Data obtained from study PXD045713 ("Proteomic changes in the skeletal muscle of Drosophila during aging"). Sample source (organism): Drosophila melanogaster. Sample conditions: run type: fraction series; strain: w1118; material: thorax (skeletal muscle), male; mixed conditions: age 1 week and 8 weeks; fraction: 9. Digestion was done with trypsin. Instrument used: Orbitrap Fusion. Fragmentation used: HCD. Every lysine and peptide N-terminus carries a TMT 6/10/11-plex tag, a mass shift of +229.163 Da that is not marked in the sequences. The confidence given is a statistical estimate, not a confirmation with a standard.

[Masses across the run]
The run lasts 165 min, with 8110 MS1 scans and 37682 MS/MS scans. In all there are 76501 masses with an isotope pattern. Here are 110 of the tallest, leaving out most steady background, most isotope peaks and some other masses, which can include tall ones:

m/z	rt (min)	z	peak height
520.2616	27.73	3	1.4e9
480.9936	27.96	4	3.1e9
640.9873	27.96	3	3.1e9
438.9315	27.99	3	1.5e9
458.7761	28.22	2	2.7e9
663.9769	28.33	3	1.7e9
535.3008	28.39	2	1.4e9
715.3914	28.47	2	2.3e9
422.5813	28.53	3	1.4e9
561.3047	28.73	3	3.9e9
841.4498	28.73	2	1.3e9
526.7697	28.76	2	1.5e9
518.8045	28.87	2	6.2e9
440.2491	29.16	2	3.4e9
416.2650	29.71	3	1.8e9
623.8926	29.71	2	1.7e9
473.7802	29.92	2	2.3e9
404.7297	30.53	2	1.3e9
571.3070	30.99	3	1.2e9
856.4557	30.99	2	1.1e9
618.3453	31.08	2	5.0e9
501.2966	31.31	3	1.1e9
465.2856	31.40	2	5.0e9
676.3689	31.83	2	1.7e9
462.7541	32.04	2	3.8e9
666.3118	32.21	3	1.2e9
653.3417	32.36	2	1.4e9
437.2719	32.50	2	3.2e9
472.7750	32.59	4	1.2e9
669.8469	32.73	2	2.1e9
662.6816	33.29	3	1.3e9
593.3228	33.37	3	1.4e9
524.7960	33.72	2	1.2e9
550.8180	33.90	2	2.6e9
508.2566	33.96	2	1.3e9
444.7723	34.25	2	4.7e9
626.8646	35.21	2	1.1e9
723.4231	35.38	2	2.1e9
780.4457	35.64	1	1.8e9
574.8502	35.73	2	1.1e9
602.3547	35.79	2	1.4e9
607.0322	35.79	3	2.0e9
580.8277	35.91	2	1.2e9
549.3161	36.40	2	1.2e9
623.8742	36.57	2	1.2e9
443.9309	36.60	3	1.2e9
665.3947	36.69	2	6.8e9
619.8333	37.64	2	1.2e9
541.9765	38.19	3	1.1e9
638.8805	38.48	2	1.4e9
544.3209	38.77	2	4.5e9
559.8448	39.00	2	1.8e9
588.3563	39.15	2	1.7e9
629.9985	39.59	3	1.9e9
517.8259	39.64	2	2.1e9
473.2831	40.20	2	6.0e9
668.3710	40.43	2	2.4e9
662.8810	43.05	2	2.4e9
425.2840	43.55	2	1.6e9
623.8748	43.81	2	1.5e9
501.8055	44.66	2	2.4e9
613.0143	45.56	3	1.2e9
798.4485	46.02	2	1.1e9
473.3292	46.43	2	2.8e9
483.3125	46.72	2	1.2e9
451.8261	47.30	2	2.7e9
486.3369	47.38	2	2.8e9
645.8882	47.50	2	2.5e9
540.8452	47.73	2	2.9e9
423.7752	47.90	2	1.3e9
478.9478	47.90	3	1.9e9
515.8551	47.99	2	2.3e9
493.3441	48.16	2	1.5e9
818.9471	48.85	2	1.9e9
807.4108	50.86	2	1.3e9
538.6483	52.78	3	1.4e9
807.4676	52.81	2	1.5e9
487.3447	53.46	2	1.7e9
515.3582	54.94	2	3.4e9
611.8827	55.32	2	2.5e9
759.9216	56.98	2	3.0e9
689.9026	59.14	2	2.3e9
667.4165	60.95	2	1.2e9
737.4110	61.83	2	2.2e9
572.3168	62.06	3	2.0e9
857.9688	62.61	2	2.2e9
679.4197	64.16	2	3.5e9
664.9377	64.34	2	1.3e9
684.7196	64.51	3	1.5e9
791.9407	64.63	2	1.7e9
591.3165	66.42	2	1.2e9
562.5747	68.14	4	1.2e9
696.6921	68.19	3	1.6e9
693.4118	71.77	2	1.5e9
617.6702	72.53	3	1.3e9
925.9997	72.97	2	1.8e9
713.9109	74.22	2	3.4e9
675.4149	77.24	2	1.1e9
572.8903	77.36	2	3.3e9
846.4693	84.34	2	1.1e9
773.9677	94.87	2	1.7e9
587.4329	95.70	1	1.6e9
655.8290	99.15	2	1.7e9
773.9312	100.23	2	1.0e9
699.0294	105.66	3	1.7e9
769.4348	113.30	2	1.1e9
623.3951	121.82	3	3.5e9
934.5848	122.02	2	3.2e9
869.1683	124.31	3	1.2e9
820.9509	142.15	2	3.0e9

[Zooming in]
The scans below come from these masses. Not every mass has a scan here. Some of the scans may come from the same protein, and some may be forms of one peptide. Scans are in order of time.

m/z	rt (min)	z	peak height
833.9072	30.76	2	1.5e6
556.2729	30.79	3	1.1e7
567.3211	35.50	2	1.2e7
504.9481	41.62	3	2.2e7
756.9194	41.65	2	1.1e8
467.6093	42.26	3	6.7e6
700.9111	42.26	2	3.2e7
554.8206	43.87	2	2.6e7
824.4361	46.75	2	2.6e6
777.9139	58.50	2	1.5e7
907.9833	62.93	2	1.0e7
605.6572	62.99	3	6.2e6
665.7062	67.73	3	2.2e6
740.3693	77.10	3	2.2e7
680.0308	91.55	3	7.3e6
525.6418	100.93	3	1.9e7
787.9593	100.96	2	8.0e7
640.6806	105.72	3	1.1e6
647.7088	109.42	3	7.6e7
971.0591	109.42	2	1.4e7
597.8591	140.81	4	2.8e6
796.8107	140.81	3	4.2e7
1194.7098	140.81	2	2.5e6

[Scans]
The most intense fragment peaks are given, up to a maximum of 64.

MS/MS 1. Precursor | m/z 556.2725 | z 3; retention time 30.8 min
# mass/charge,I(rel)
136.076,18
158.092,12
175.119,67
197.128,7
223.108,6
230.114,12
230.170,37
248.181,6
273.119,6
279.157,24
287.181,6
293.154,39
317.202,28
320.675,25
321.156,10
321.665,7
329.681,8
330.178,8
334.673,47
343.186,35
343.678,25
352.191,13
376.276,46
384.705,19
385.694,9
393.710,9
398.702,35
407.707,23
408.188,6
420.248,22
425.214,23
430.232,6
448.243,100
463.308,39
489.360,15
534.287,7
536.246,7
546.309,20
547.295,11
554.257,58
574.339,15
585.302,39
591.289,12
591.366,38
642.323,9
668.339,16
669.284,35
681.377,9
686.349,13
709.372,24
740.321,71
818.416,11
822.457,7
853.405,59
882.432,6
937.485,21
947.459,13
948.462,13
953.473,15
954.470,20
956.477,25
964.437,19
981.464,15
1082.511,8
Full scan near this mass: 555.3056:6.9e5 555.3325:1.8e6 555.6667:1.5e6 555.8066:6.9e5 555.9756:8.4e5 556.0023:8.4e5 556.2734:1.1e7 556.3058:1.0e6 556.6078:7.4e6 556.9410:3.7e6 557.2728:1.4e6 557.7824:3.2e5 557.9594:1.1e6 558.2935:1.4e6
Peak identities: 136.076 is imm Y | 158.092 is y1-NH3 | 175.119 is y1 | 230.114 is TQ internal | 230.170 is cleaved tag | 293.154 is b3^2 | 317.202 is b1 | 321.156 is y2-NH3 | 334.673 is b4-H2O^2 | 343.678 is b4^2 | 398.702 is b5-H2O^2 | 407.707 is b5^2 | 408.188 is y3-NH3 | 420.248 is a2 | 425.214 is y3 | 430.232 is b2-H2O | 448.243 is b2 | 536.246 is y4-H2O | 554.257 is y4 | 585.302 is b3 | 668.339 is b4-H2O | 669.284 is y5 | 686.349 is b4 | 740.321 is y6 | 853.405 is y7 | 964.437 is y8-NH3 | 981.464 is y8 | 1082.511 is y9
Best hit: SMHTQLADESYR (confidence 99%)

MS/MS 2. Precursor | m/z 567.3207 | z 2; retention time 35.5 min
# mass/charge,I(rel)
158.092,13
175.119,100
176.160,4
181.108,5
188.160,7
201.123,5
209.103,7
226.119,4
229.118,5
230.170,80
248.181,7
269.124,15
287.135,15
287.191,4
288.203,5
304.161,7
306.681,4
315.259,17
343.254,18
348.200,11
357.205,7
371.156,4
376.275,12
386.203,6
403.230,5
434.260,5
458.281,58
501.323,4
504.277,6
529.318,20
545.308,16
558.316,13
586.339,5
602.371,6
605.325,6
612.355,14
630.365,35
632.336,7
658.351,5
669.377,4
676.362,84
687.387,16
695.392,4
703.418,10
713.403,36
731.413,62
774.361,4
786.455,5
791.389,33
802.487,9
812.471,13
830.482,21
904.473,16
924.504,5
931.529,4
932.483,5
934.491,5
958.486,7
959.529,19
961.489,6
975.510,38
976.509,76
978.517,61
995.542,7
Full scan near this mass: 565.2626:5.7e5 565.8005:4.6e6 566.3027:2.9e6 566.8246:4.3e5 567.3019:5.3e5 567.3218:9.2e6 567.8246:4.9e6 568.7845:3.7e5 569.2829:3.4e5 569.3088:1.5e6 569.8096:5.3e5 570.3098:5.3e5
Peak identities: 158.092 is y1-NH3 | 175.119 is y1 | 201.123 is TV internal | 229.118 is VE internal | 230.170 is cleaved tag | 287.135 is y2-NH3 | 304.161 is y2 | 315.259 is a1 | 343.254 is b1 | 386.203 is y3-NH3 | 403.230 is y3 | 458.281 is b2 | 501.323 is a3 | 504.277 is y4 | 529.318 is b3 | 558.316 is p-H2O^2 | 602.371 is a4 | 605.325 is y5 | 612.355 is b4-H2O | 630.365 is b4 | 658.351 is y6-H2O | 676.362 is y6 | 703.418 is a5 | 713.403 is b5-H2O | 731.413 is b5 | 774.361 is y7-NH3 | 791.389 is y7 | 802.487 is a6 | 812.471 is b6-H2O | 830.482 is b6 | 931.529 is a7 | 959.529 is b7
Best hit: LDATTVER (confidence 99%)

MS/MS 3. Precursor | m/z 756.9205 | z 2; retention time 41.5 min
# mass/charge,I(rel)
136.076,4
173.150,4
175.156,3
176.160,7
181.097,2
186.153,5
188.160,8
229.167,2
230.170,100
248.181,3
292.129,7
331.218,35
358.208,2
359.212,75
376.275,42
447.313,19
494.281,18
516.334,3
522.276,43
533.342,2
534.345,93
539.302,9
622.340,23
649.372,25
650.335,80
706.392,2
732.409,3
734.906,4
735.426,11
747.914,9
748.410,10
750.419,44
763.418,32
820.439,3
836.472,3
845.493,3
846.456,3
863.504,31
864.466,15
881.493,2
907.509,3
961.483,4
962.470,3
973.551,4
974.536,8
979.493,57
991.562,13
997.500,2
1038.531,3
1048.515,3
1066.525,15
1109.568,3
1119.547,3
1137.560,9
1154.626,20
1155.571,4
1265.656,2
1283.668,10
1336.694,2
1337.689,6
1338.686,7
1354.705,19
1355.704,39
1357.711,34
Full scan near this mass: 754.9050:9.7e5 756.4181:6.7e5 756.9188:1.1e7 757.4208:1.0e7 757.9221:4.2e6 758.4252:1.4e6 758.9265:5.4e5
Peak identities: 136.076 is imm Y | 230.170 is cleaved tag | 292.129 is YQ internal | 331.218 is a1 | 359.212 is b1 | 376.275 is y1 | 447.313 is y2 | 494.281 is a2 | 516.334 is y3-H2O | 522.276 is b2 | 534.345 is y3 | 622.340 is a3 | 649.372 is y4 | 650.335 is b3 | 732.409 is y5-H2O | 735.426 is a4 | 747.914 is p-H2O^2 | 748.410 is p-NH3^2 | 750.419 is y5 | 763.418 is b4 | 836.472 is a5 | 845.493 is y6-H2O | 846.456 is b5-H2O | 863.504 is y6 | 864.466 is b5 | 961.483 is b6-H2O | 962.470 is b6-NH3 | 973.551 is y7-H2O | 974.536 is y7-NH3 | 979.493 is b6 | 991.562 is y7 | 1038.531 is a7 | 1048.515 is b7-H2O | 1066.525 is b7 | 1109.568 is a8 | 1119.547 is b8-H2O | 1137.560 is b8 | 1154.626 is y8
Best hit: EYQLTDSAK (confidence 99%)

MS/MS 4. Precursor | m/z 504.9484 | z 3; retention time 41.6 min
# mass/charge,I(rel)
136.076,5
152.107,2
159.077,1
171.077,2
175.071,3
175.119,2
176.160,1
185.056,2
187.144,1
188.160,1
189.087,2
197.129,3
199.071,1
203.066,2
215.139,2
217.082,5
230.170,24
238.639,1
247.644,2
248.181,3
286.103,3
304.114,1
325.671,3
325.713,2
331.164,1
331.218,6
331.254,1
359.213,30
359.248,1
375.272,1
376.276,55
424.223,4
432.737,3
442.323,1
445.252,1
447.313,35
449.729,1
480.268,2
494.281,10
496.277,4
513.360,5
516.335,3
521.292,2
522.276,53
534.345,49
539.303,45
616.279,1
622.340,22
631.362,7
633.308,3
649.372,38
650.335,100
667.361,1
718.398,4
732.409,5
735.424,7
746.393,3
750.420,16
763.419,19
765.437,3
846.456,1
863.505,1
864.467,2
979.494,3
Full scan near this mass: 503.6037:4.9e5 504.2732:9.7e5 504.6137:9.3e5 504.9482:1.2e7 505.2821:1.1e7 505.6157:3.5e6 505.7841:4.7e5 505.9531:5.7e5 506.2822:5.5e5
The same neutral mass as scan 3, at another charge and at about the same time. Shared peaks include scan 3's b5, b6, y1, y2, y3, y4, y5 and y6.
Peak identities: 136.076 is imm Y | 159.077 is SA internal | 175.071 is DS-CO internal | 185.056 is DS-H2O internal | 187.144 is LT-CO internal | 189.087 is TD-CO internal | 197.129 is LT-H2O internal | 199.071 is TD-H2O internal | 203.066 is DS internal | 215.139 is LT internal | 217.082 is TD internal | 230.170 is cleaved tag | 286.103 is TDS-H2O internal | 304.114 is TDS internal | 331.218 is a1 | 359.213 is b1 | 359.248 is y1-NH3 | 376.276 is y1 | 447.313 is y2 | 494.281 is a2 | 516.335 is y3-H2O | 522.276 is b2 | 534.345 is y3 | 622.340 is a3 | 631.362 is y4-H2O | 633.308 is b3-NH3 | 649.372 is y4 | 650.335 is b3 | 732.409 is y5-H2O | 735.424 is a4 | 746.393 is b4-NH3 | 750.420 is y5 | 763.419 is b4 | 846.456 is b5-H2O | 863.505 is y6 | 864.467 is b5 | 979.494 is b6
Best hit: EYQLTDSAK (confidence 99%)

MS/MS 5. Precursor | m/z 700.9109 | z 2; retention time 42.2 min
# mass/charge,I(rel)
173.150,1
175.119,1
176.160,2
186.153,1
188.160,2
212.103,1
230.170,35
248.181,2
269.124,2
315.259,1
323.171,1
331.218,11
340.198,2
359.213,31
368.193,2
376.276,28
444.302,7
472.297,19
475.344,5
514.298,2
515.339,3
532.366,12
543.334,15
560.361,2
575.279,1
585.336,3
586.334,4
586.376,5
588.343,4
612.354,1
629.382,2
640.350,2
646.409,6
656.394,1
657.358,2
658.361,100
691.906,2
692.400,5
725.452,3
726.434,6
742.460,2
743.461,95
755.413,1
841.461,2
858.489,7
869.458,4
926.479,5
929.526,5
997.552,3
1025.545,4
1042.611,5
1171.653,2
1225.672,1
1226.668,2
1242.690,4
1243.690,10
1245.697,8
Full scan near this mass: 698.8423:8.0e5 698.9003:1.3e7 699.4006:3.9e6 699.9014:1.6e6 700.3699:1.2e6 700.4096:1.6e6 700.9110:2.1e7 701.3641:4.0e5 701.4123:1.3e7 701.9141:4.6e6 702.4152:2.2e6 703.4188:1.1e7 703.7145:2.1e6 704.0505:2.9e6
Peak identities: 212.103 is PN internal | 230.170 is cleaved tag | 269.124 is PNG internal | 331.218 is a1 | 359.213 is b1 | 368.193 is PNGV internal | 376.276 is y1 | 444.302 is a2 | 472.297 is b2 | 475.344 is y2 | 515.339 is a3 | 532.366 is y3 | 543.334 is b3 | 629.382 is y4-NH3 | 640.350 is b4-H2O | 646.409 is y4 | 658.361 is b4 | 691.906 is p-H2O^2 | 692.400 is p-NH3^2 | 726.434 is y5-NH3 | 743.461 is y5 | 755.413 is b5 | 841.461 is y6-NH3 | 858.489 is y6 | 869.458 is b6 | 926.479 is b7 | 929.526 is y7 | 997.552 is a8 | 1025.545 is b8 | 1042.611 is y8
Best hit: ELADPNGVK (confidence 99%)

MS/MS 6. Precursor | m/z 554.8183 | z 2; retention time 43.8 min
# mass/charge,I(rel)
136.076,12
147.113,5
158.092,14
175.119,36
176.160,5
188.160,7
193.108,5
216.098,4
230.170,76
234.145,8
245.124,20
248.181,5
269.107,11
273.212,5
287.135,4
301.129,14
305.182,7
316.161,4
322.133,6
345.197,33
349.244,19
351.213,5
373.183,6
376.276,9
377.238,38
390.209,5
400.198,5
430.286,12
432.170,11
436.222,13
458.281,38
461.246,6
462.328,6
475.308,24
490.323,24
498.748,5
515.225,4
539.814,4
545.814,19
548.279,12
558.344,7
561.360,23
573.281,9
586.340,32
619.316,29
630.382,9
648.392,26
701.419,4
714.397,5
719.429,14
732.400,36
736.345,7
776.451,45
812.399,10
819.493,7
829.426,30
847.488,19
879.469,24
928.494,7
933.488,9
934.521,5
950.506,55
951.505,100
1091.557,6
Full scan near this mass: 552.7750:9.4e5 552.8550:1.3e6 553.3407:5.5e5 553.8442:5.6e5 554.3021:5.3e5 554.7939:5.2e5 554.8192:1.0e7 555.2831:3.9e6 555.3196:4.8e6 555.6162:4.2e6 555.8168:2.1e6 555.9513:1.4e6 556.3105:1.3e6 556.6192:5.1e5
Peak identities: 158.092 is y1-NH3 | 175.119 is y1 | 216.098 is SAG internal | 230.170 is cleaved tag | 245.124 is y2-NH3 | 287.135 is ASAG internal | 316.161 is y3-NH3 | 349.244 is a1 | 373.183 is y4-NH3 | 377.238 is b1 | 390.209 is y4 | 461.246 is y5 | 462.328 is a2 | 490.323 is b2 | 545.814 is p-H2O^2 | 548.279 is y6 | 561.360 is b3 | 619.316 is y7 | 630.382 is b4-H2O | 648.392 is b4 | 701.419 is b5-H2O | 714.397 is y8-H2O | 719.429 is b5 | 732.400 is y8 | 776.451 is b6 | 819.493 is a7 | 847.488 is b7 | 934.521 is b8
Best hit: FLASAGASR (confidence 99%)

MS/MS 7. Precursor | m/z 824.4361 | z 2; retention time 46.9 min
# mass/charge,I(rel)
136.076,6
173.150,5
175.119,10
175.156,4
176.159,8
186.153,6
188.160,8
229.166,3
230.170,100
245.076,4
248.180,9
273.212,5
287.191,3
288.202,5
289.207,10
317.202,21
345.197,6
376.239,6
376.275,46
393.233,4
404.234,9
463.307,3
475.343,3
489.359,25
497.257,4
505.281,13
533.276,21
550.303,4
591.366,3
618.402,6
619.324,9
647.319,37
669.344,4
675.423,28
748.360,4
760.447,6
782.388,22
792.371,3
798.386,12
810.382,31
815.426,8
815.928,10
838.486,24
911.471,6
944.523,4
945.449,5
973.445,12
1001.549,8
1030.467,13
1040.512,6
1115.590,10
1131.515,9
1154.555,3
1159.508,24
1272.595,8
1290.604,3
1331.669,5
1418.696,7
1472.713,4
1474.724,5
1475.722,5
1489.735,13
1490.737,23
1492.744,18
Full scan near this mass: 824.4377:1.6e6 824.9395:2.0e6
Peak identities: 136.076 is imm Y | 230.170 is cleaved tag | 289.207 is a1 | 317.202 is b1 | 376.239 is a2 | 376.275 is y1 | 404.234 is b2 | 489.359 is y2 | 505.281 is a3 | 533.276 is b3 | 618.402 is y3 | 619.324 is a4 | 647.319 is b4 | 675.423 is y4 | 782.388 is a5 | 792.371 is b5-H2O | 810.382 is b5 | 815.426 is p-H2O^2 | 815.928 is p-NH3^2 | 838.486 is y5 | 945.449 is a6 | 973.445 is b6 | 1001.549 is y6 | 1030.467 is b7 | 1115.590 is y7 | 1131.515 is a8 | 1159.508 is b8 | 1272.595 is b9 | 1331.669 is y9
Best hit: SSENYYGELK (confidence 99%)

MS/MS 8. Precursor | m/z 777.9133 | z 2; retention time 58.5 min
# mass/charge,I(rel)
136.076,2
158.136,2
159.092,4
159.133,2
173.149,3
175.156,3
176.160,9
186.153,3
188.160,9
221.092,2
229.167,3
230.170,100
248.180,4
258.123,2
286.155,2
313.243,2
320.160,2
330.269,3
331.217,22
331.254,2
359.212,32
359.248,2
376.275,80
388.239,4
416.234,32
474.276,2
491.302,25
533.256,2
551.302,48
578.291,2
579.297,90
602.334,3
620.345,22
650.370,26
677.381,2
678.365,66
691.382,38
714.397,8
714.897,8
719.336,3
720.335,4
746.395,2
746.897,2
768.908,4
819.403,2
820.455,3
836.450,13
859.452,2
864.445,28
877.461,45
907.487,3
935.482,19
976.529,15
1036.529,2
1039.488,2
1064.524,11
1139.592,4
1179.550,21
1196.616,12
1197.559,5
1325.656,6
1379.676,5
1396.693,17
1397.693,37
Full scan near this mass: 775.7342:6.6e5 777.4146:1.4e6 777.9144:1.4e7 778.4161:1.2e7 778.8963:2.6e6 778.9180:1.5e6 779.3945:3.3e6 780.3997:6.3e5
Peak identities: 136.076 is imm Y | 159.092 is imm W | 221.092 is GY internal | 230.170 is cleaved tag | 258.123 is WA internal | 286.155 is VW internal | 320.160 is GYV internal | 331.217 is a1 | 359.212 is b1 | 359.248 is y1-NH3 | 376.275 is y1 | 388.239 is a2 | 416.234 is b2 | 474.276 is y2-NH3 | 491.302 is y2 | 551.302 is a3 | 579.297 is b3 | 602.334 is y3-H2O | 620.345 is y3 | 650.370 is a4 | 678.365 is b4 | 691.382 is y4 | 768.908 is p-H2O^2 | 836.450 is a5 | 859.452 is y5-H2O | 864.445 is b5 | 877.461 is y5 | 907.487 is a6 | 935.482 is b6 | 976.529 is y6 | 1036.529 is a7 | 1064.524 is b7 | 1139.592 is y7 | 1179.550 is b8 | 1196.616 is y8
Best hit: EGYVWAEDK (confidence 99%)

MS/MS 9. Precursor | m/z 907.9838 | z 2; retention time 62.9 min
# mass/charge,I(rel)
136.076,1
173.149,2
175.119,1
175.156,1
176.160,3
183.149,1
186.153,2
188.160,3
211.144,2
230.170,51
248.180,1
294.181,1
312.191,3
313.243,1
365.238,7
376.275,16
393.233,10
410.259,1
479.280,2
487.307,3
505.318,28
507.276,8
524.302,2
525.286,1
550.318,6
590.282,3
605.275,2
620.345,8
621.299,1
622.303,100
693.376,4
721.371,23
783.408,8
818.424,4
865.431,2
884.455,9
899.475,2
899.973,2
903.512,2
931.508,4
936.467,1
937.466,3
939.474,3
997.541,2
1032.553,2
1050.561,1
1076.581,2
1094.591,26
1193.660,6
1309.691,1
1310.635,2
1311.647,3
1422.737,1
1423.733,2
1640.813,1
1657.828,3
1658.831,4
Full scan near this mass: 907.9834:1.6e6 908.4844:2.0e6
Peak identities: 136.076 is imm Y | 183.149 is PL-CO internal | 211.144 is PL internal | 230.170 is cleaved tag | 294.181 is PLT-H2O internal | 312.191 is PLT internal | 365.238 is a1 | 376.275 is y1 | 393.233 is b1 | 479.280 is a2 | 487.307 is y2-H2O | 505.318 is y2 | 507.276 is b2 | 590.282 is PLTYD internal | 605.275 is b3-NH3 | 620.345 is y3 | 622.303 is b3 | 693.376 is a4 | 721.371 is b4 | 783.408 is y4 | 818.424 is b5 | 884.455 is y5 | 899.475 is p-NH3^2 | 899.973 is p-NH3^2+i | 903.512 is a6 | 931.508 is b6 | 997.541 is y6 | 1032.553 is b7 | 1076.581 is y7-H2O | 1094.591 is y7 | 1193.660 is y8 | 1310.635 is b9 | 1422.737 is y10 | 1423.733 is y10+i
Best hit: YNDVPLTYDEK (confidence 99%)

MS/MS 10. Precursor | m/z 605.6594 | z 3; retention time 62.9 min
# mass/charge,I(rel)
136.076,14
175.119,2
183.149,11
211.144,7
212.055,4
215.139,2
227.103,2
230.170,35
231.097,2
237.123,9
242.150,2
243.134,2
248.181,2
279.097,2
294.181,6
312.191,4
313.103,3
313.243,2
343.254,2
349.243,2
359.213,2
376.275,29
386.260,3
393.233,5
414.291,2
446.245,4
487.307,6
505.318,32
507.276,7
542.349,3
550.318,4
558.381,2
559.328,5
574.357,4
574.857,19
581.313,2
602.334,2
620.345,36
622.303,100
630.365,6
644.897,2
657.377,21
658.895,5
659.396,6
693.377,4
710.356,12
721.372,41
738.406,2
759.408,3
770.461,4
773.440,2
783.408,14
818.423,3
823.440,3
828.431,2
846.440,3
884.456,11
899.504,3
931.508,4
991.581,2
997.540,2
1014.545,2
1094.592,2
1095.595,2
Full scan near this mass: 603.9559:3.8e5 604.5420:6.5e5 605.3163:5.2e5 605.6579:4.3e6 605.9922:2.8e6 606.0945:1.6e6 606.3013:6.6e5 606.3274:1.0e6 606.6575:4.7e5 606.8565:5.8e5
The same neutral mass as scan 9, in a different charge state and at about the same time. The peaks in common include that scan's b6, y1, y2, y3, y4, y5, y6 and y7.
Peak identities: 136.076 is imm Y | 183.149 is PL-CO internal | 211.144 is PL internal | 215.139 is LT internal | 230.170 is cleaved tag | 279.097 is YD internal | 294.181 is PLT-H2O internal | 312.191 is PLT internal | 376.275 is y1 | 393.233 is b1 | 487.307 is y2-H2O | 505.318 is y2 | 507.276 is b2 | 602.334 is y3-H2O | 620.345 is y3 | 622.303 is b3 | 693.377 is a4 | 721.372 is b4 | 783.408 is y4 | 818.423 is b5 | 884.456 is y5 | 931.508 is b6 | 997.540 is y6 | 1014.545 is b7-H2O | 1094.592 is y7 | 1095.595 is y7+i
Best hit: YNDVPLTYDEK (confidence 99%)

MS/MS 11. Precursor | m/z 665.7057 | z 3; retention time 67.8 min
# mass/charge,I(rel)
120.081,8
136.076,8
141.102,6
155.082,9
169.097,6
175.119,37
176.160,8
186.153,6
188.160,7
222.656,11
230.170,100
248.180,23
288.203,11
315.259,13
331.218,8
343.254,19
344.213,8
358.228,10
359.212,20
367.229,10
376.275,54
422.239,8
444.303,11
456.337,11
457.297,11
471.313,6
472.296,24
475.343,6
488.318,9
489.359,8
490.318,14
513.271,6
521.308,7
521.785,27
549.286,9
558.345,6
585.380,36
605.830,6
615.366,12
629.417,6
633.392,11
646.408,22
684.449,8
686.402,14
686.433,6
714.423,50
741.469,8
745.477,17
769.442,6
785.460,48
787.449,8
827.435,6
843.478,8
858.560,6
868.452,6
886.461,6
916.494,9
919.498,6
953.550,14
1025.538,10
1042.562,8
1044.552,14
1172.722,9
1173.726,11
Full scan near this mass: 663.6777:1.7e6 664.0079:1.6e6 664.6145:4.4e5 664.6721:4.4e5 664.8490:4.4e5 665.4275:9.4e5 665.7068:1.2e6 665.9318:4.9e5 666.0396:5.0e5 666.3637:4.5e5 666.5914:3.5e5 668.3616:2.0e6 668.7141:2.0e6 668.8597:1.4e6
Peak identities: 175.119 is y1 | 222.656 is y3^2 | 230.170 is cleaved tag | 315.259 is a1 | 331.218 is y2 | 343.254 is b1 | 444.303 is y3 | 456.337 is b2 | 513.271 is y9-NH3^2 | 521.785 is y9^2 | 585.380 is b3 | 605.830 is y11^2 | 714.423 is b4 | 785.460 is b5 | 953.550 is b7 | 1025.538 is y9-NH3 | 1042.562 is y9
Best hit: IIEEAPAPGLSEDLRR (confidence 99%)

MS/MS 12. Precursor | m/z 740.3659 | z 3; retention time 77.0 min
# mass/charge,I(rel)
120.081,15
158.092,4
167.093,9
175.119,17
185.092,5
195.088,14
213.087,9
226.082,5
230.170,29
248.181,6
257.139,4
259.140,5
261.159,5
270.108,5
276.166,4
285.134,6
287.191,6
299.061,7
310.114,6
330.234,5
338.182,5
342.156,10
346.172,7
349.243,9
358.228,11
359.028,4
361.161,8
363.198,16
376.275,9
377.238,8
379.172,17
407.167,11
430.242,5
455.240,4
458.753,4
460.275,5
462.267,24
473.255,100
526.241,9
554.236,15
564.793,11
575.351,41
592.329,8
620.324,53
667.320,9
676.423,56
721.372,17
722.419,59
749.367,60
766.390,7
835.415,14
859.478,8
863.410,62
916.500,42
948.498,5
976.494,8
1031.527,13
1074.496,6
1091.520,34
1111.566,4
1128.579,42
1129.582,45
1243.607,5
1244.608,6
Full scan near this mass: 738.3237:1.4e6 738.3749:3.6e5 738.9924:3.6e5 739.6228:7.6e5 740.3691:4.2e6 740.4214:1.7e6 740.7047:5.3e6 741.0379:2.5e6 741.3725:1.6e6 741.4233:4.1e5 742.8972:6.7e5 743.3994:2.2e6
Peak identities: 120.081 is imm F | 158.092 is y1-NH3 | 167.093 is GH-CO internal | 175.119 is y1 | 185.092 is DP-CO internal | 195.088 is GH internal | 213.087 is DP internal | 230.170 is cleaved tag | 257.139 is HF-CO internal | 259.140 is y2-NH3 | 261.159 is FI internal | 270.108 is PDG internal | 276.166 is y2 | 285.134 is HF internal | 287.191 is b1 | 310.114 is DGH internal | 330.234 is a2 | 342.156 is GHF internal | 346.172 is y3-NH3 | 358.228 is b2 | 363.198 is y3 | 407.167 is PDGH internal | 430.242 is y7^2 | 455.240 is b3-H2O | 458.753 is y8^2 | 462.267 is y4 | 473.255 is b3 | 554.236 is PDGHF internal | 564.793 is y10^2 | 575.351 is y5 | 592.329 is a4 | 620.324 is b4 | 667.320 is PDGHFI internal | 721.372 is a5 | 722.419 is y6 | 749.367 is b5 | 835.415 is a6 | 859.478 is y7 | 863.410 is b6 | 916.500 is y8 | 948.498 is a7 | 976.494 is b7 | 1031.527 is y9 | 1074.496 is b8-NH3 | 1091.520 is b8 | 1128.579 is y10 | 1129.582 is y10+i | 1243.607 is y11 | 1244.608 is y11+i
Best hit: GADFENLDPDGHFIVSTR (confidence 99%)

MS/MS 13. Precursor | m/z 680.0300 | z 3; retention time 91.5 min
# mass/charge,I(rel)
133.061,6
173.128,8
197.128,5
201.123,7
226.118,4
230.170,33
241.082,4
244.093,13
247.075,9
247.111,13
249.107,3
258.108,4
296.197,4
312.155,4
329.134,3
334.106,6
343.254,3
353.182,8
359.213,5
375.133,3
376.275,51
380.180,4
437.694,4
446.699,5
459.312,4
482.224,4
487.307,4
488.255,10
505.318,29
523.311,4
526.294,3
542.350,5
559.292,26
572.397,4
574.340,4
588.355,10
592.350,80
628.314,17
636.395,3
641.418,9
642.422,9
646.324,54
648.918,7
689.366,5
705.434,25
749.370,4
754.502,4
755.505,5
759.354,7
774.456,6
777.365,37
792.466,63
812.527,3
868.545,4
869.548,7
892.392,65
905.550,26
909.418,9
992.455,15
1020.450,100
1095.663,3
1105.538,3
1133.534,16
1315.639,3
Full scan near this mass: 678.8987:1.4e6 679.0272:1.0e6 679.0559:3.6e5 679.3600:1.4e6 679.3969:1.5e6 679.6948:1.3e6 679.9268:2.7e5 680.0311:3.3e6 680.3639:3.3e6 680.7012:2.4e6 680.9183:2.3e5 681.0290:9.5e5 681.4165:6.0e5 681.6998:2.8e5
Peak identities: 173.128 is IS-CO internal | 201.123 is IS internal | 230.170 is cleaved tag | 244.093 is DQ internal | 247.075 is MD internal | 334.106 is SMD internal | 359.213 is b1 | 375.133 is MDQ internal | 376.275 is y1 | 487.307 is y2-H2O | 488.255 is b2 | 505.318 is y2 | 559.292 is b3 | 574.340 is y3-H2O | 592.350 is y3 | 628.314 is b4-H2O | 646.324 is b4 | 705.434 is y4 | 749.370 is a5 | 759.354 is b5-H2O | 774.456 is y5-H2O | 777.365 is b5 | 792.466 is y5 | 892.392 is b6 | 905.550 is y6 | 992.455 is a7 | 1020.450 is b7 | 1105.538 is a8 | 1133.534 is b8 | 1315.639 is b10-H2O
Best hit: EEASMDQIISLSEK (confidence 99%)

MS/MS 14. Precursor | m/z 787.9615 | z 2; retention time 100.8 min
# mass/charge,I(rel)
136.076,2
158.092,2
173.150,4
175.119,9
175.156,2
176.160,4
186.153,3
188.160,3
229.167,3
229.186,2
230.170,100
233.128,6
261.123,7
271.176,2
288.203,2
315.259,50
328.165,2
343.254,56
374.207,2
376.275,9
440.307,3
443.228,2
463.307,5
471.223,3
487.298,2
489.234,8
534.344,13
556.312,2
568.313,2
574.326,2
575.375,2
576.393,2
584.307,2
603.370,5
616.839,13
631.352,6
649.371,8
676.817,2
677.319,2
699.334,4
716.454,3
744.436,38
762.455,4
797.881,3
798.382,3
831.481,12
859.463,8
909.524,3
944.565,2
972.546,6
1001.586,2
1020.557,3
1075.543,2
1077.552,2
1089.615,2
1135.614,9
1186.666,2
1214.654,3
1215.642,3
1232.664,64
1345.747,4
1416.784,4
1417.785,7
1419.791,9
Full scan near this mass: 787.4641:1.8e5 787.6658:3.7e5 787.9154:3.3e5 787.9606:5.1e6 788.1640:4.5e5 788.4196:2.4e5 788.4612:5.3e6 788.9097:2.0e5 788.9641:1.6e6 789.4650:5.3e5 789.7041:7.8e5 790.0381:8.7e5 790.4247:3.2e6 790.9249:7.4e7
Peak identities: 136.076 is imm Y | 158.092 is y1-NH3 | 175.119 is y1 | 230.170 is cleaved tag | 233.128 is PY-CO internal | 261.123 is PY internal | 271.176 is y2-NH3 | 288.203 is y2 | 315.259 is a1 | 343.254 is b1 | 374.207 is PYI internal | 440.307 is b2 | 487.298 is y4 | 489.234 is PYID internal | 568.313 is y10^2 | 574.326 is y5 | 575.375 is a3 | 603.370 is b3 | 616.839 is y11^2 | 631.352 is y6 | 716.454 is b4 | 744.436 is y7 | 831.481 is b5 | 859.463 is y8 | 944.565 is b6 | 972.546 is y9 | 1001.586 is b7 | 1135.614 is y10 | 1214.654 is y11-H2O | 1215.642 is y11-NH3 | 1232.664 is y11
Best hit: LPYIDLGSAQIR (confidence 99%)

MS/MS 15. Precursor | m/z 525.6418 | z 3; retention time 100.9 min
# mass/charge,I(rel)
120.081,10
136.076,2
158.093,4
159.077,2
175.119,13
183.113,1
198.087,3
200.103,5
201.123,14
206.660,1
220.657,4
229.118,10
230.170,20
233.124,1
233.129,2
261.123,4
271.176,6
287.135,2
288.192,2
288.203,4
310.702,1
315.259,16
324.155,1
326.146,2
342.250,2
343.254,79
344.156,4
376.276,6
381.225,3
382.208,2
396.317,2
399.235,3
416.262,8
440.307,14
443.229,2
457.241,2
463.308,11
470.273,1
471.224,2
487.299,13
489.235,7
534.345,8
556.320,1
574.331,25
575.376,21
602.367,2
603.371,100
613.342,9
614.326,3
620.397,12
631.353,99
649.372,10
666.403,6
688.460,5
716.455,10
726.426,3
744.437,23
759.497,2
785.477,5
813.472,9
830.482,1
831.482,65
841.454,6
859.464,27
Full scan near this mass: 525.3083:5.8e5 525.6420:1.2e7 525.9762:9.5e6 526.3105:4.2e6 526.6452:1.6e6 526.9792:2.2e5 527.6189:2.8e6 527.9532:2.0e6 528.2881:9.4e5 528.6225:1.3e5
The same neutral mass as scan 14, in a different charge state and at about the same time. Shared peaks include scan 14's b5, y1, y2, y4, y5, y6, y7 and y8.
Peak identities: 136.076 is imm Y | 158.093 is y1-NH3 | 159.077 is SA internal | 175.119 is y1 | 200.103 is AQ internal | 201.123 is ID-CO internal | 229.118 is ID internal | 230.170 is cleaved tag | 233.129 is PY-CO internal | 261.123 is PY internal | 271.176 is y2-NH3 | 287.135 is SAQ internal | 288.203 is y2 | 315.259 is a1 | 343.254 is b1 | 344.156 is GSAQ internal | 399.235 is y3-NH3 | 416.262 is y3 | 440.307 is b2 | 470.273 is y4-NH3 | 487.299 is y4 | 489.235 is PYID internal | 556.320 is y5-H2O | 574.331 is y5 | 575.376 is a3 | 603.371 is b3 | 613.342 is y6-H2O | 614.326 is y6-NH3 | 631.353 is y6 | 688.460 is a4 | 716.455 is b4 | 726.426 is y7-H2O | 744.437 is y7 | 813.472 is b5-H2O | 831.482 is b5 | 841.454 is y8-H2O | 859.464 is y8
Best hit: LPYIDLGSAQIR (confidence 99%)

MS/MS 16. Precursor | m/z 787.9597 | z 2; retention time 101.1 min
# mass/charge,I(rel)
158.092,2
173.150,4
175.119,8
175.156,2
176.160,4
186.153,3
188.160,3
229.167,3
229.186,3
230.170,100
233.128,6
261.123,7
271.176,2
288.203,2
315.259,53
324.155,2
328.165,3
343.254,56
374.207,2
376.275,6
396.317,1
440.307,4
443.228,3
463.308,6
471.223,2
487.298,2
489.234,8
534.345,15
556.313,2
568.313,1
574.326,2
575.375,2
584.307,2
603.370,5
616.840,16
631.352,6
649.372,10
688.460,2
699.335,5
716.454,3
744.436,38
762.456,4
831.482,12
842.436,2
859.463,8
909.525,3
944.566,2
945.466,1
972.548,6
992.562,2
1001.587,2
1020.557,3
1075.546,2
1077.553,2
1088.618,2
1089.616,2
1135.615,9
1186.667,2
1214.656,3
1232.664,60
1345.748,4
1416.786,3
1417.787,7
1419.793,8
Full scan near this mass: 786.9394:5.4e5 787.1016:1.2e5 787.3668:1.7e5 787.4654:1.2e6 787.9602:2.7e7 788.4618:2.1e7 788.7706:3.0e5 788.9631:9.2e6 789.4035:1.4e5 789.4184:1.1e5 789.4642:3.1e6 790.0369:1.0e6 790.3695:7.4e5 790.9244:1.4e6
The same neutral mass as scan 15, at another charge and at about the same time. Shared peaks include that scan's b5, y1, y2, y4, y5, y6, y7 and y8.
Peak identities: 158.092 is y1-NH3 | 175.119 is y1 | 230.170 is cleaved tag | 233.128 is PY-CO internal | 261.123 is PY internal | 271.176 is y2-NH3 | 288.203 is y2 | 315.259 is a1 | 343.254 is b1 | 374.207 is PYI internal | 440.307 is b2 | 487.298 is y4 | 489.234 is PYID internal | 568.313 is y10^2 | 574.326 is y5 | 575.375 is a3 | 603.370 is b3 | 616.840 is y11^2 | 631.352 is y6 | 688.460 is a4 | 716.454 is b4 | 744.436 is y7 | 831.482 is b5 | 842.436 is y8-NH3 | 859.463 is y8 | 944.566 is b6 | 972.548 is y9 | 1001.587 is b7 | 1088.618 is b8 | 1135.615 is y10 | 1214.656 is y11-H2O | 1232.664 is y11
Best hit: LPYIDLGSAQIR (confidence 99%)

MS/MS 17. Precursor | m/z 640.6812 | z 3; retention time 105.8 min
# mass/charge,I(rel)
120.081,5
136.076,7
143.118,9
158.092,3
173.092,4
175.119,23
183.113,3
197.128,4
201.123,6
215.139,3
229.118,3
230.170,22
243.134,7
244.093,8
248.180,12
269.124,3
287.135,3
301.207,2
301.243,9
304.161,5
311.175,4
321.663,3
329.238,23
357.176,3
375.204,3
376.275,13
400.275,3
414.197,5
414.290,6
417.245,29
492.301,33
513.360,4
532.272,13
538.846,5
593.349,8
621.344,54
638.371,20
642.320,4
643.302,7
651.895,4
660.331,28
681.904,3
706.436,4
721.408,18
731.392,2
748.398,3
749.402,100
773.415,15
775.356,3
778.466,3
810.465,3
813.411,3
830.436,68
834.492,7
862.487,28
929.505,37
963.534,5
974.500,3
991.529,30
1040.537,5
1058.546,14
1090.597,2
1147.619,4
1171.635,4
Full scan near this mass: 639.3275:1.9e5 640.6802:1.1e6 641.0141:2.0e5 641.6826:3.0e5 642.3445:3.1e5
Peak identities: 136.076 is imm Y | 158.092 is y1-NH3 | 175.119 is y1 | 201.123 is EV-CO internal | 215.139 is LE-CO internal | 229.118 is EV internal | 230.170 is cleaved tag | 243.134 is LE internal | 244.093 is QD internal | 287.135 is y2-NH3 | 301.243 is a1 | 304.161 is y2 | 321.663 is y5-H2O^2 | 329.238 is b1 | 357.176 is IQD internal | 414.197 is GIQD internal | 417.245 is y3 | 492.301 is b2 | 532.272 is y4 | 593.349 is a3 | 621.344 is b3 | 642.320 is y5-H2O | 643.302 is y5-NH3 | 660.331 is y5 | 721.408 is a4 | 731.392 is b4-H2O | 749.402 is b4 | 773.415 is y6 | 813.411 is y7-NH3 | 830.436 is y7 | 834.492 is a5 | 862.487 is b5 | 929.505 is y8 | 963.534 is a6 | 974.500 is b6-NH3 | 991.529 is b6 | 1040.537 is y9-H2O | 1058.546 is y9 | 1090.597 is b7 | 1147.619 is b8 | 1171.635 is y10
Best hit: VYEQLEVGIQDLER (confidence 99%)

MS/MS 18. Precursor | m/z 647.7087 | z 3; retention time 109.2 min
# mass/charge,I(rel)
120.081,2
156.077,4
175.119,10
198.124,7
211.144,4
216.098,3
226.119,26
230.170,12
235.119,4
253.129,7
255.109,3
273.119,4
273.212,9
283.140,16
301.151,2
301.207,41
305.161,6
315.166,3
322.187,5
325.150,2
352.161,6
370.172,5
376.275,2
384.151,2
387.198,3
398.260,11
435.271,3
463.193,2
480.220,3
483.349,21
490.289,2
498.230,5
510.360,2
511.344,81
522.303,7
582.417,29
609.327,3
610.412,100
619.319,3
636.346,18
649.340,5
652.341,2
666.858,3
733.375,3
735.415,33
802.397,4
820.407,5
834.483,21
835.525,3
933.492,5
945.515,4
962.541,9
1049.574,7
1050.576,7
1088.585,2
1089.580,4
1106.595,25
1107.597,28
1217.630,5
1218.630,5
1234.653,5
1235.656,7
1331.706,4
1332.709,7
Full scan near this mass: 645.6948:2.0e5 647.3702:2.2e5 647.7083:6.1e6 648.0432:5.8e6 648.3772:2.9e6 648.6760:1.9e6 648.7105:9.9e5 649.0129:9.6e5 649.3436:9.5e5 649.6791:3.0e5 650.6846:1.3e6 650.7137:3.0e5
Peak identities: 120.081 is imm F | 175.119 is y1 | 198.124 is PQ-CO internal | 211.144 is PL internal | 216.098 is SQ internal | 226.119 is PQ internal | 230.170 is cleaved tag | 255.109 is QGS-H2O internal | 273.119 is QGS internal | 273.212 is a1 | 283.140 is PQG internal | 301.151 is VNS internal | 301.207 is b1 | 305.161 is y2-NH3 | 315.166 is SQV internal | 322.187 is y2 | 370.172 is PQGS internal | 398.260 is b2 | 435.271 is y3 | 483.349 is a3 | 498.230 is PQGSQ internal | 511.344 is b3 | 522.303 is y4 | 582.417 is a4 | 610.412 is b4 | 619.319 is y5-NH3 | 636.346 is y5 | 735.415 is y6 | 834.483 is y7 | 835.525 is b6 | 945.515 is y8-NH3 | 962.541 is y8 | 1049.574 is y9 | 1050.576 is y9+i | 1088.585 is y10-H2O | 1106.595 is y10 | 1107.597 is y10+i | 1217.630 is y11-NH3 | 1218.630 is y11-NH3+i | 1234.653 is y11 | 1235.656 is y11+i | 1331.706 is y12
Best hit: APLVPQGSQVVNSLFR (confidence 99%)

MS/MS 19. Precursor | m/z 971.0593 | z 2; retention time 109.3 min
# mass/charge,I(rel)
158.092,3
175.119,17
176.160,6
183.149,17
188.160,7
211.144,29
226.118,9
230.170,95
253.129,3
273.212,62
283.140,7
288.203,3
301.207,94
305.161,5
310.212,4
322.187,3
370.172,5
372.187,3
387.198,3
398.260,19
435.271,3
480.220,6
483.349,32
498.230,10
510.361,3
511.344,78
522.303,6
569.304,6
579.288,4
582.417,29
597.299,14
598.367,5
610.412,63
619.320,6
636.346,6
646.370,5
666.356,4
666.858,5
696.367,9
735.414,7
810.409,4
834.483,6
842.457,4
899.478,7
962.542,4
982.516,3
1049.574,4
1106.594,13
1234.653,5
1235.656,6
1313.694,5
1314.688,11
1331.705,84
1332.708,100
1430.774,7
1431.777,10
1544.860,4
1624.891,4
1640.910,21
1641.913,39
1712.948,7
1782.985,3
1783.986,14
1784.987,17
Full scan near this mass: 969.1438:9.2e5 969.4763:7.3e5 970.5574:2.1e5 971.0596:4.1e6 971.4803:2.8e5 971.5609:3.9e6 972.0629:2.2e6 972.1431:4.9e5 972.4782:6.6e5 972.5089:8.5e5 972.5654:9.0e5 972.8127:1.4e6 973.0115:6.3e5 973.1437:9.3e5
The same neutral mass as scan 18, at another charge and at about the same time. Recurring here: scan 18's y5, y6, y7, y8, y9, y10, y11 and y12.
Peak identities: 158.092 is y1-NH3 | 175.119 is y1 | 183.149 is PL-CO internal | 211.144 is PL internal | 226.118 is PQ internal | 230.170 is cleaved tag | 273.212 is a1 | 283.140 is PQG internal | 301.207 is b1 | 305.161 is y2-NH3 | 310.212 is PLV internal | 322.187 is y2 | 370.172 is PQGS internal | 372.187 is GSQV internal | 398.260 is b2 | 435.271 is y3 | 483.349 is a3 | 498.230 is PQGSQ internal | 511.344 is b3 | 522.303 is y4 | 582.417 is a4 | 597.299 is PQGSQV internal | 610.412 is b4 | 619.320 is y5-NH3 | 636.346 is y5 | 666.356 is y12^2 | 666.858 is y12^2+i | 735.414 is y6 | 834.483 is y7 | 962.542 is y8 | 1049.574 is y9 | 1106.594 is y10 | 1234.653 is y11 | 1235.656 is y11+i | 1313.694 is y12-H2O | 1314.688 is y12-NH3 | 1331.705 is y12 | 1332.708 is y12+i | 1430.774 is y13 | 1431.777 is y13+i | 1640.910 is y15 | 1641.913 is y15+i
Best hit: APLVPQGSQVVNSLFR (confidence 99%)

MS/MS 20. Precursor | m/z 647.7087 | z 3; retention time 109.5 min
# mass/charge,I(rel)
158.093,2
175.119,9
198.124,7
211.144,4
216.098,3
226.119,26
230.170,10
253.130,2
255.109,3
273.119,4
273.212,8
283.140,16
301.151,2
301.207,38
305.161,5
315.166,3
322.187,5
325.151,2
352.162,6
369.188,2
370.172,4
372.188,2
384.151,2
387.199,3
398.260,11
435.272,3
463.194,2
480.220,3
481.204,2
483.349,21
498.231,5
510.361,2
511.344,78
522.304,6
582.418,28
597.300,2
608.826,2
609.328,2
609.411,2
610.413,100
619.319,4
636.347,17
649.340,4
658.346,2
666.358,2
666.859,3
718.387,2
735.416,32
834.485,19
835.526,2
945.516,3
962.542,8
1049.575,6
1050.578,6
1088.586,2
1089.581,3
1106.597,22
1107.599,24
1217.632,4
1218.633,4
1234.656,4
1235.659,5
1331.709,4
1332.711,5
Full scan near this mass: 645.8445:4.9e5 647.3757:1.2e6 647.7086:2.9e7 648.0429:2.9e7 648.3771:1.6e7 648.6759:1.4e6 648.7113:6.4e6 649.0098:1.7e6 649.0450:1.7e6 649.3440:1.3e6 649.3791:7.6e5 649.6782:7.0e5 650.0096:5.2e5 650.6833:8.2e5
The same precursor as scan 18 and at about the same time. Recurring here: that scan's y5, y6, y7, y8, y9, y10, y11 and y12.
Peak identities: 158.093 is y1-NH3 | 175.119 is y1 | 198.124 is PQ-CO internal | 211.144 is PL internal | 216.098 is SQ internal | 226.119 is PQ internal | 230.170 is cleaved tag | 255.109 is QGS-H2O internal | 273.119 is QGS internal | 273.212 is a1 | 283.140 is PQG internal | 301.151 is VNS internal | 301.207 is b1 | 305.161 is y2-NH3 | 315.166 is SQV internal | 322.187 is y2 | 370.172 is PQGS internal | 372.188 is GSQV internal | 398.260 is b2 | 435.272 is y3 | 483.349 is a3 | 498.231 is PQGSQ internal | 511.344 is b3 | 522.304 is y4 | 582.418 is a4 | 597.300 is PQGSQV internal | 608.826 is y11-H2O^2 | 609.328 is y11-H2O^2+i | 610.413 is b4 | 619.319 is y5-NH3 | 636.347 is y5 | 666.358 is y12^2 | 718.387 is y6-NH3 | 735.416 is y6 | 834.485 is y7 | 835.526 is b6 | 945.516 is y8-NH3 | 962.542 is y8 | 1049.575 is y9 | 1050.578 is y9+i | 1088.586 is y10-H2O | 1106.597 is y10 | 1107.599 is y10+i | 1217.632 is y11-NH3 | 1218.633 is y11-NH3+i | 1234.656 is y11 | 1235.659 is y11+i | 1331.709 is y12 | 1332.711 is y12+i
Best hit: APLVPQGSQVVNSLFR (confidence 99%)

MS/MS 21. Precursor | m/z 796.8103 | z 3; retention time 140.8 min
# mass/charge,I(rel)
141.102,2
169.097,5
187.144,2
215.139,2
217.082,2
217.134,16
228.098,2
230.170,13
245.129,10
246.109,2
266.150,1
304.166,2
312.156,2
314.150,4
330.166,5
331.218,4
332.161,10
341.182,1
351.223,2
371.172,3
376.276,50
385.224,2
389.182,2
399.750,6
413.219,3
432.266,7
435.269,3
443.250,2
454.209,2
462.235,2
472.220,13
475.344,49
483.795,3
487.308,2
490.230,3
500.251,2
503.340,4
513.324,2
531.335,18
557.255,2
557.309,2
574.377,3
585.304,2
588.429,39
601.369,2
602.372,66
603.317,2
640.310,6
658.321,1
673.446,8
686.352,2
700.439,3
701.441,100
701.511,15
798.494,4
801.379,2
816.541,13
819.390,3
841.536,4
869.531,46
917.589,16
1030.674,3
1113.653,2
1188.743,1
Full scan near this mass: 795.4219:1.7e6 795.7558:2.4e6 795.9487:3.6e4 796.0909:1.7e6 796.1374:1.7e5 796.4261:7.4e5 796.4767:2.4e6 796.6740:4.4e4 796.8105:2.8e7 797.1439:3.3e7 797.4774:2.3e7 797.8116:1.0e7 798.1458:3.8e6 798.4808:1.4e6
Peak identities: 141.102 is PA-CO internal | 169.097 is PA internal | 187.144 is TL-CO internal | 215.139 is TL internal | 217.082 is TD internal | 217.134 is PF-CO internal | 228.098 is SGT-H2O internal | 230.170 is cleaved tag | 245.129 is PF internal | 246.109 is SGT internal | 266.150 is PAP internal | 312.156 is LTD-H2O internal | 314.150 is PFS-H2O internal | 330.166 is LTD internal | 331.218 is b1 | 332.161 is PFS internal | 376.276 is y1 | 389.182 is PFSG internal | 413.219 is PAPF internal | 432.266 is b2 | 443.250 is LTDI internal | 475.344 is y2 | 490.230 is PFSGT internal | 500.251 is PAPFS internal | 503.340 is a3 | 513.324 is b3-H2O | 531.335 is b3 | 574.377 is a4 | 588.429 is y3 | 602.372 is b4 | 603.317 is PFSGTL internal | 673.446 is a5 | 701.441 is b5 | 701.511 is y4 | 798.494 is b6 | 816.541 is y5 | 841.536 is a7 | 869.531 is b7 | 917.589 is y6 | 1030.674 is y7 | 1113.653 is b9 | 1188.743 is y9
Best hit: TTVAVPAPFSGTLTDILVK (confidence 99%)

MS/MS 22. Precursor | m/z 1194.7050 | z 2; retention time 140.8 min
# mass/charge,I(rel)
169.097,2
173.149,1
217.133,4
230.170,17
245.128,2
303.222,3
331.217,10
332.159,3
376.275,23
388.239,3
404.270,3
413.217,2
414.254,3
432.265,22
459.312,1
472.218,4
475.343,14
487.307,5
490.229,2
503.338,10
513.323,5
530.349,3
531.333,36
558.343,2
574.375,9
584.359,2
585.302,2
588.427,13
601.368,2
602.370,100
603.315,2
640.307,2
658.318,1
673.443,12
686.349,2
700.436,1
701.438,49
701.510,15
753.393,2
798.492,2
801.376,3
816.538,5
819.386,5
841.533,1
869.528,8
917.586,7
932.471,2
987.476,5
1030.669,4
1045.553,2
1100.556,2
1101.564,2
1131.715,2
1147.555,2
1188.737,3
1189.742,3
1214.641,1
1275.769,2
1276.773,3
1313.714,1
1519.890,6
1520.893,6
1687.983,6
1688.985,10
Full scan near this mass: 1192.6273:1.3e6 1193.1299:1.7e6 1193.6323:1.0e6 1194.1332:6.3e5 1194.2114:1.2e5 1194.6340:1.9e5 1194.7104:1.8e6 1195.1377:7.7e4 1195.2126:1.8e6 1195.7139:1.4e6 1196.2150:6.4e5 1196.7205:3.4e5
Same neutral mass as scan 21, at another charge and at about the same time. Recurring here: scan 21's y1, y2, y3, y4, y5, y6, y7 and y9.
Peak identities: 169.097 is PA internal | 217.133 is PF-CO internal | 230.170 is cleaved tag | 245.128 is PF internal | 303.222 is a1 | 331.217 is b1 | 332.159 is PFS internal | 376.275 is y1 | 404.270 is a2 | 413.217 is PAPF internal | 414.254 is b2-H2O | 432.265 is b2 | 475.343 is y2 | 490.229 is PFSGT internal | 503.338 is a3 | 513.323 is b3-H2O | 531.333 is b3 | 574.375 is a4 | 584.359 is b4-H2O | 588.427 is y3 | 602.370 is b4 | 603.315 is PFSGTL internal | 673.443 is a5 | 701.438 is b5 | 701.510 is y4 | 798.492 is b6 | 816.538 is y5 | 841.533 is a7 | 869.528 is b7 | 917.586 is y6 | 1030.669 is y7 | 1131.715 is y8 | 1188.737 is y9 | 1189.742 is y9+i | 1275.769 is y10 | 1276.773 is y10+i | 1519.890 is y12 | 1520.893 is y12+i | 1687.983 is y14 | 1688.985 is y14+i
Best hit: TTVAVPAPFSGTLTDILVK (confidence 90%)

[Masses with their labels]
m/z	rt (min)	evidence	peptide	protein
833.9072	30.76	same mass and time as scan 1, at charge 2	SMHTQLADESYR	Mccc1
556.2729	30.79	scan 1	SMHTQLADESYR	Mccc1
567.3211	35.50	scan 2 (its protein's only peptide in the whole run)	LDATTVER	betaggt-I (rests on one peptide)
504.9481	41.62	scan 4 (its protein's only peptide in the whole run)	EYQLTDSAK	Galphaq (rests on one peptide)
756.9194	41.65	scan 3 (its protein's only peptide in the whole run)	EYQLTDSAK	Galphaq (rests on one peptide)
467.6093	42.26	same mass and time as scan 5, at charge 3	ELADPNGVK	Gclc
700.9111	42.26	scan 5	ELADPNGVK	Gclc
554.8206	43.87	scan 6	FLASAGASR	arginine kinase (T1W135)
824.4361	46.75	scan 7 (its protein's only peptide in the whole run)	SSENYYGELK	loqs (rests on one peptide)
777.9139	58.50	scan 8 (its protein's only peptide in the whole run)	EGYVWAEDK	RtcB (rests on one peptide)
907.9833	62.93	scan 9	YNDVPLTYDEK	Gclc
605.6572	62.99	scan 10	YNDVPLTYDEK	Gclc
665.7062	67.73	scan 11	IIEEAPAPGLSEDLRR	Mccc1
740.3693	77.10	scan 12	GADFENLDPDGHFIVSTR	arginine kinase (T1W135)
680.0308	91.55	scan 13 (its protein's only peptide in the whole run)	EEASMDQIISLSEK	AT04450p (Q8T4C5) (rests on one peptide)
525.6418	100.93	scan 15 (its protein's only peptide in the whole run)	LPYIDLGSAQIR	HL01515p (Q9VM11) (rests on one peptide)
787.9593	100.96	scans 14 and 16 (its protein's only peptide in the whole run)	LPYIDLGSAQIR	HL01515p (Q9VM11) (rests on one peptide)
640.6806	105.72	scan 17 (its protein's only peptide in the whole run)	VYEQLEVGIQDLER	Cen (rests on one peptide)
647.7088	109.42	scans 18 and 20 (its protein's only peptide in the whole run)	APLVPQGSQVVNSLFR	Inos (rests on one peptide)
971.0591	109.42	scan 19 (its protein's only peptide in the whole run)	APLVPQGSQVVNSLFR	Inos (rests on one peptide)
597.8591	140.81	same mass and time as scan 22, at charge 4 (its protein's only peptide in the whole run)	TTVAVPAPFSGTLTDILVK	Dlst (rests on one peptide)
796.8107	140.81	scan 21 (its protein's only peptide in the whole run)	TTVAVPAPFSGTLTDILVK	Dlst (rests on one peptide)
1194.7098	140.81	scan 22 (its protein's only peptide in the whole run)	TTVAVPAPFSGTLTDILVK	Dlst (rests on one peptide)

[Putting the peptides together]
- Scans 1 and 11: 2 peptides of GM14617p (Mccc1, Q9V9T5). These scans cover residues 64-75 and 263-278 of its 698 residues.
- Scans 5, 9 and 10: 2 peptides of Glutamate--cysteine ligase (Gclc, Q9W3K5). These scans cover residues 82-90 and 337-347 of its 717 residues.
- Scans 6 and 12: 2 peptides of arginine kinase (CG5144-RA, T1W135). These scans cover residues 154-171 and 241-249 of its 406 residues.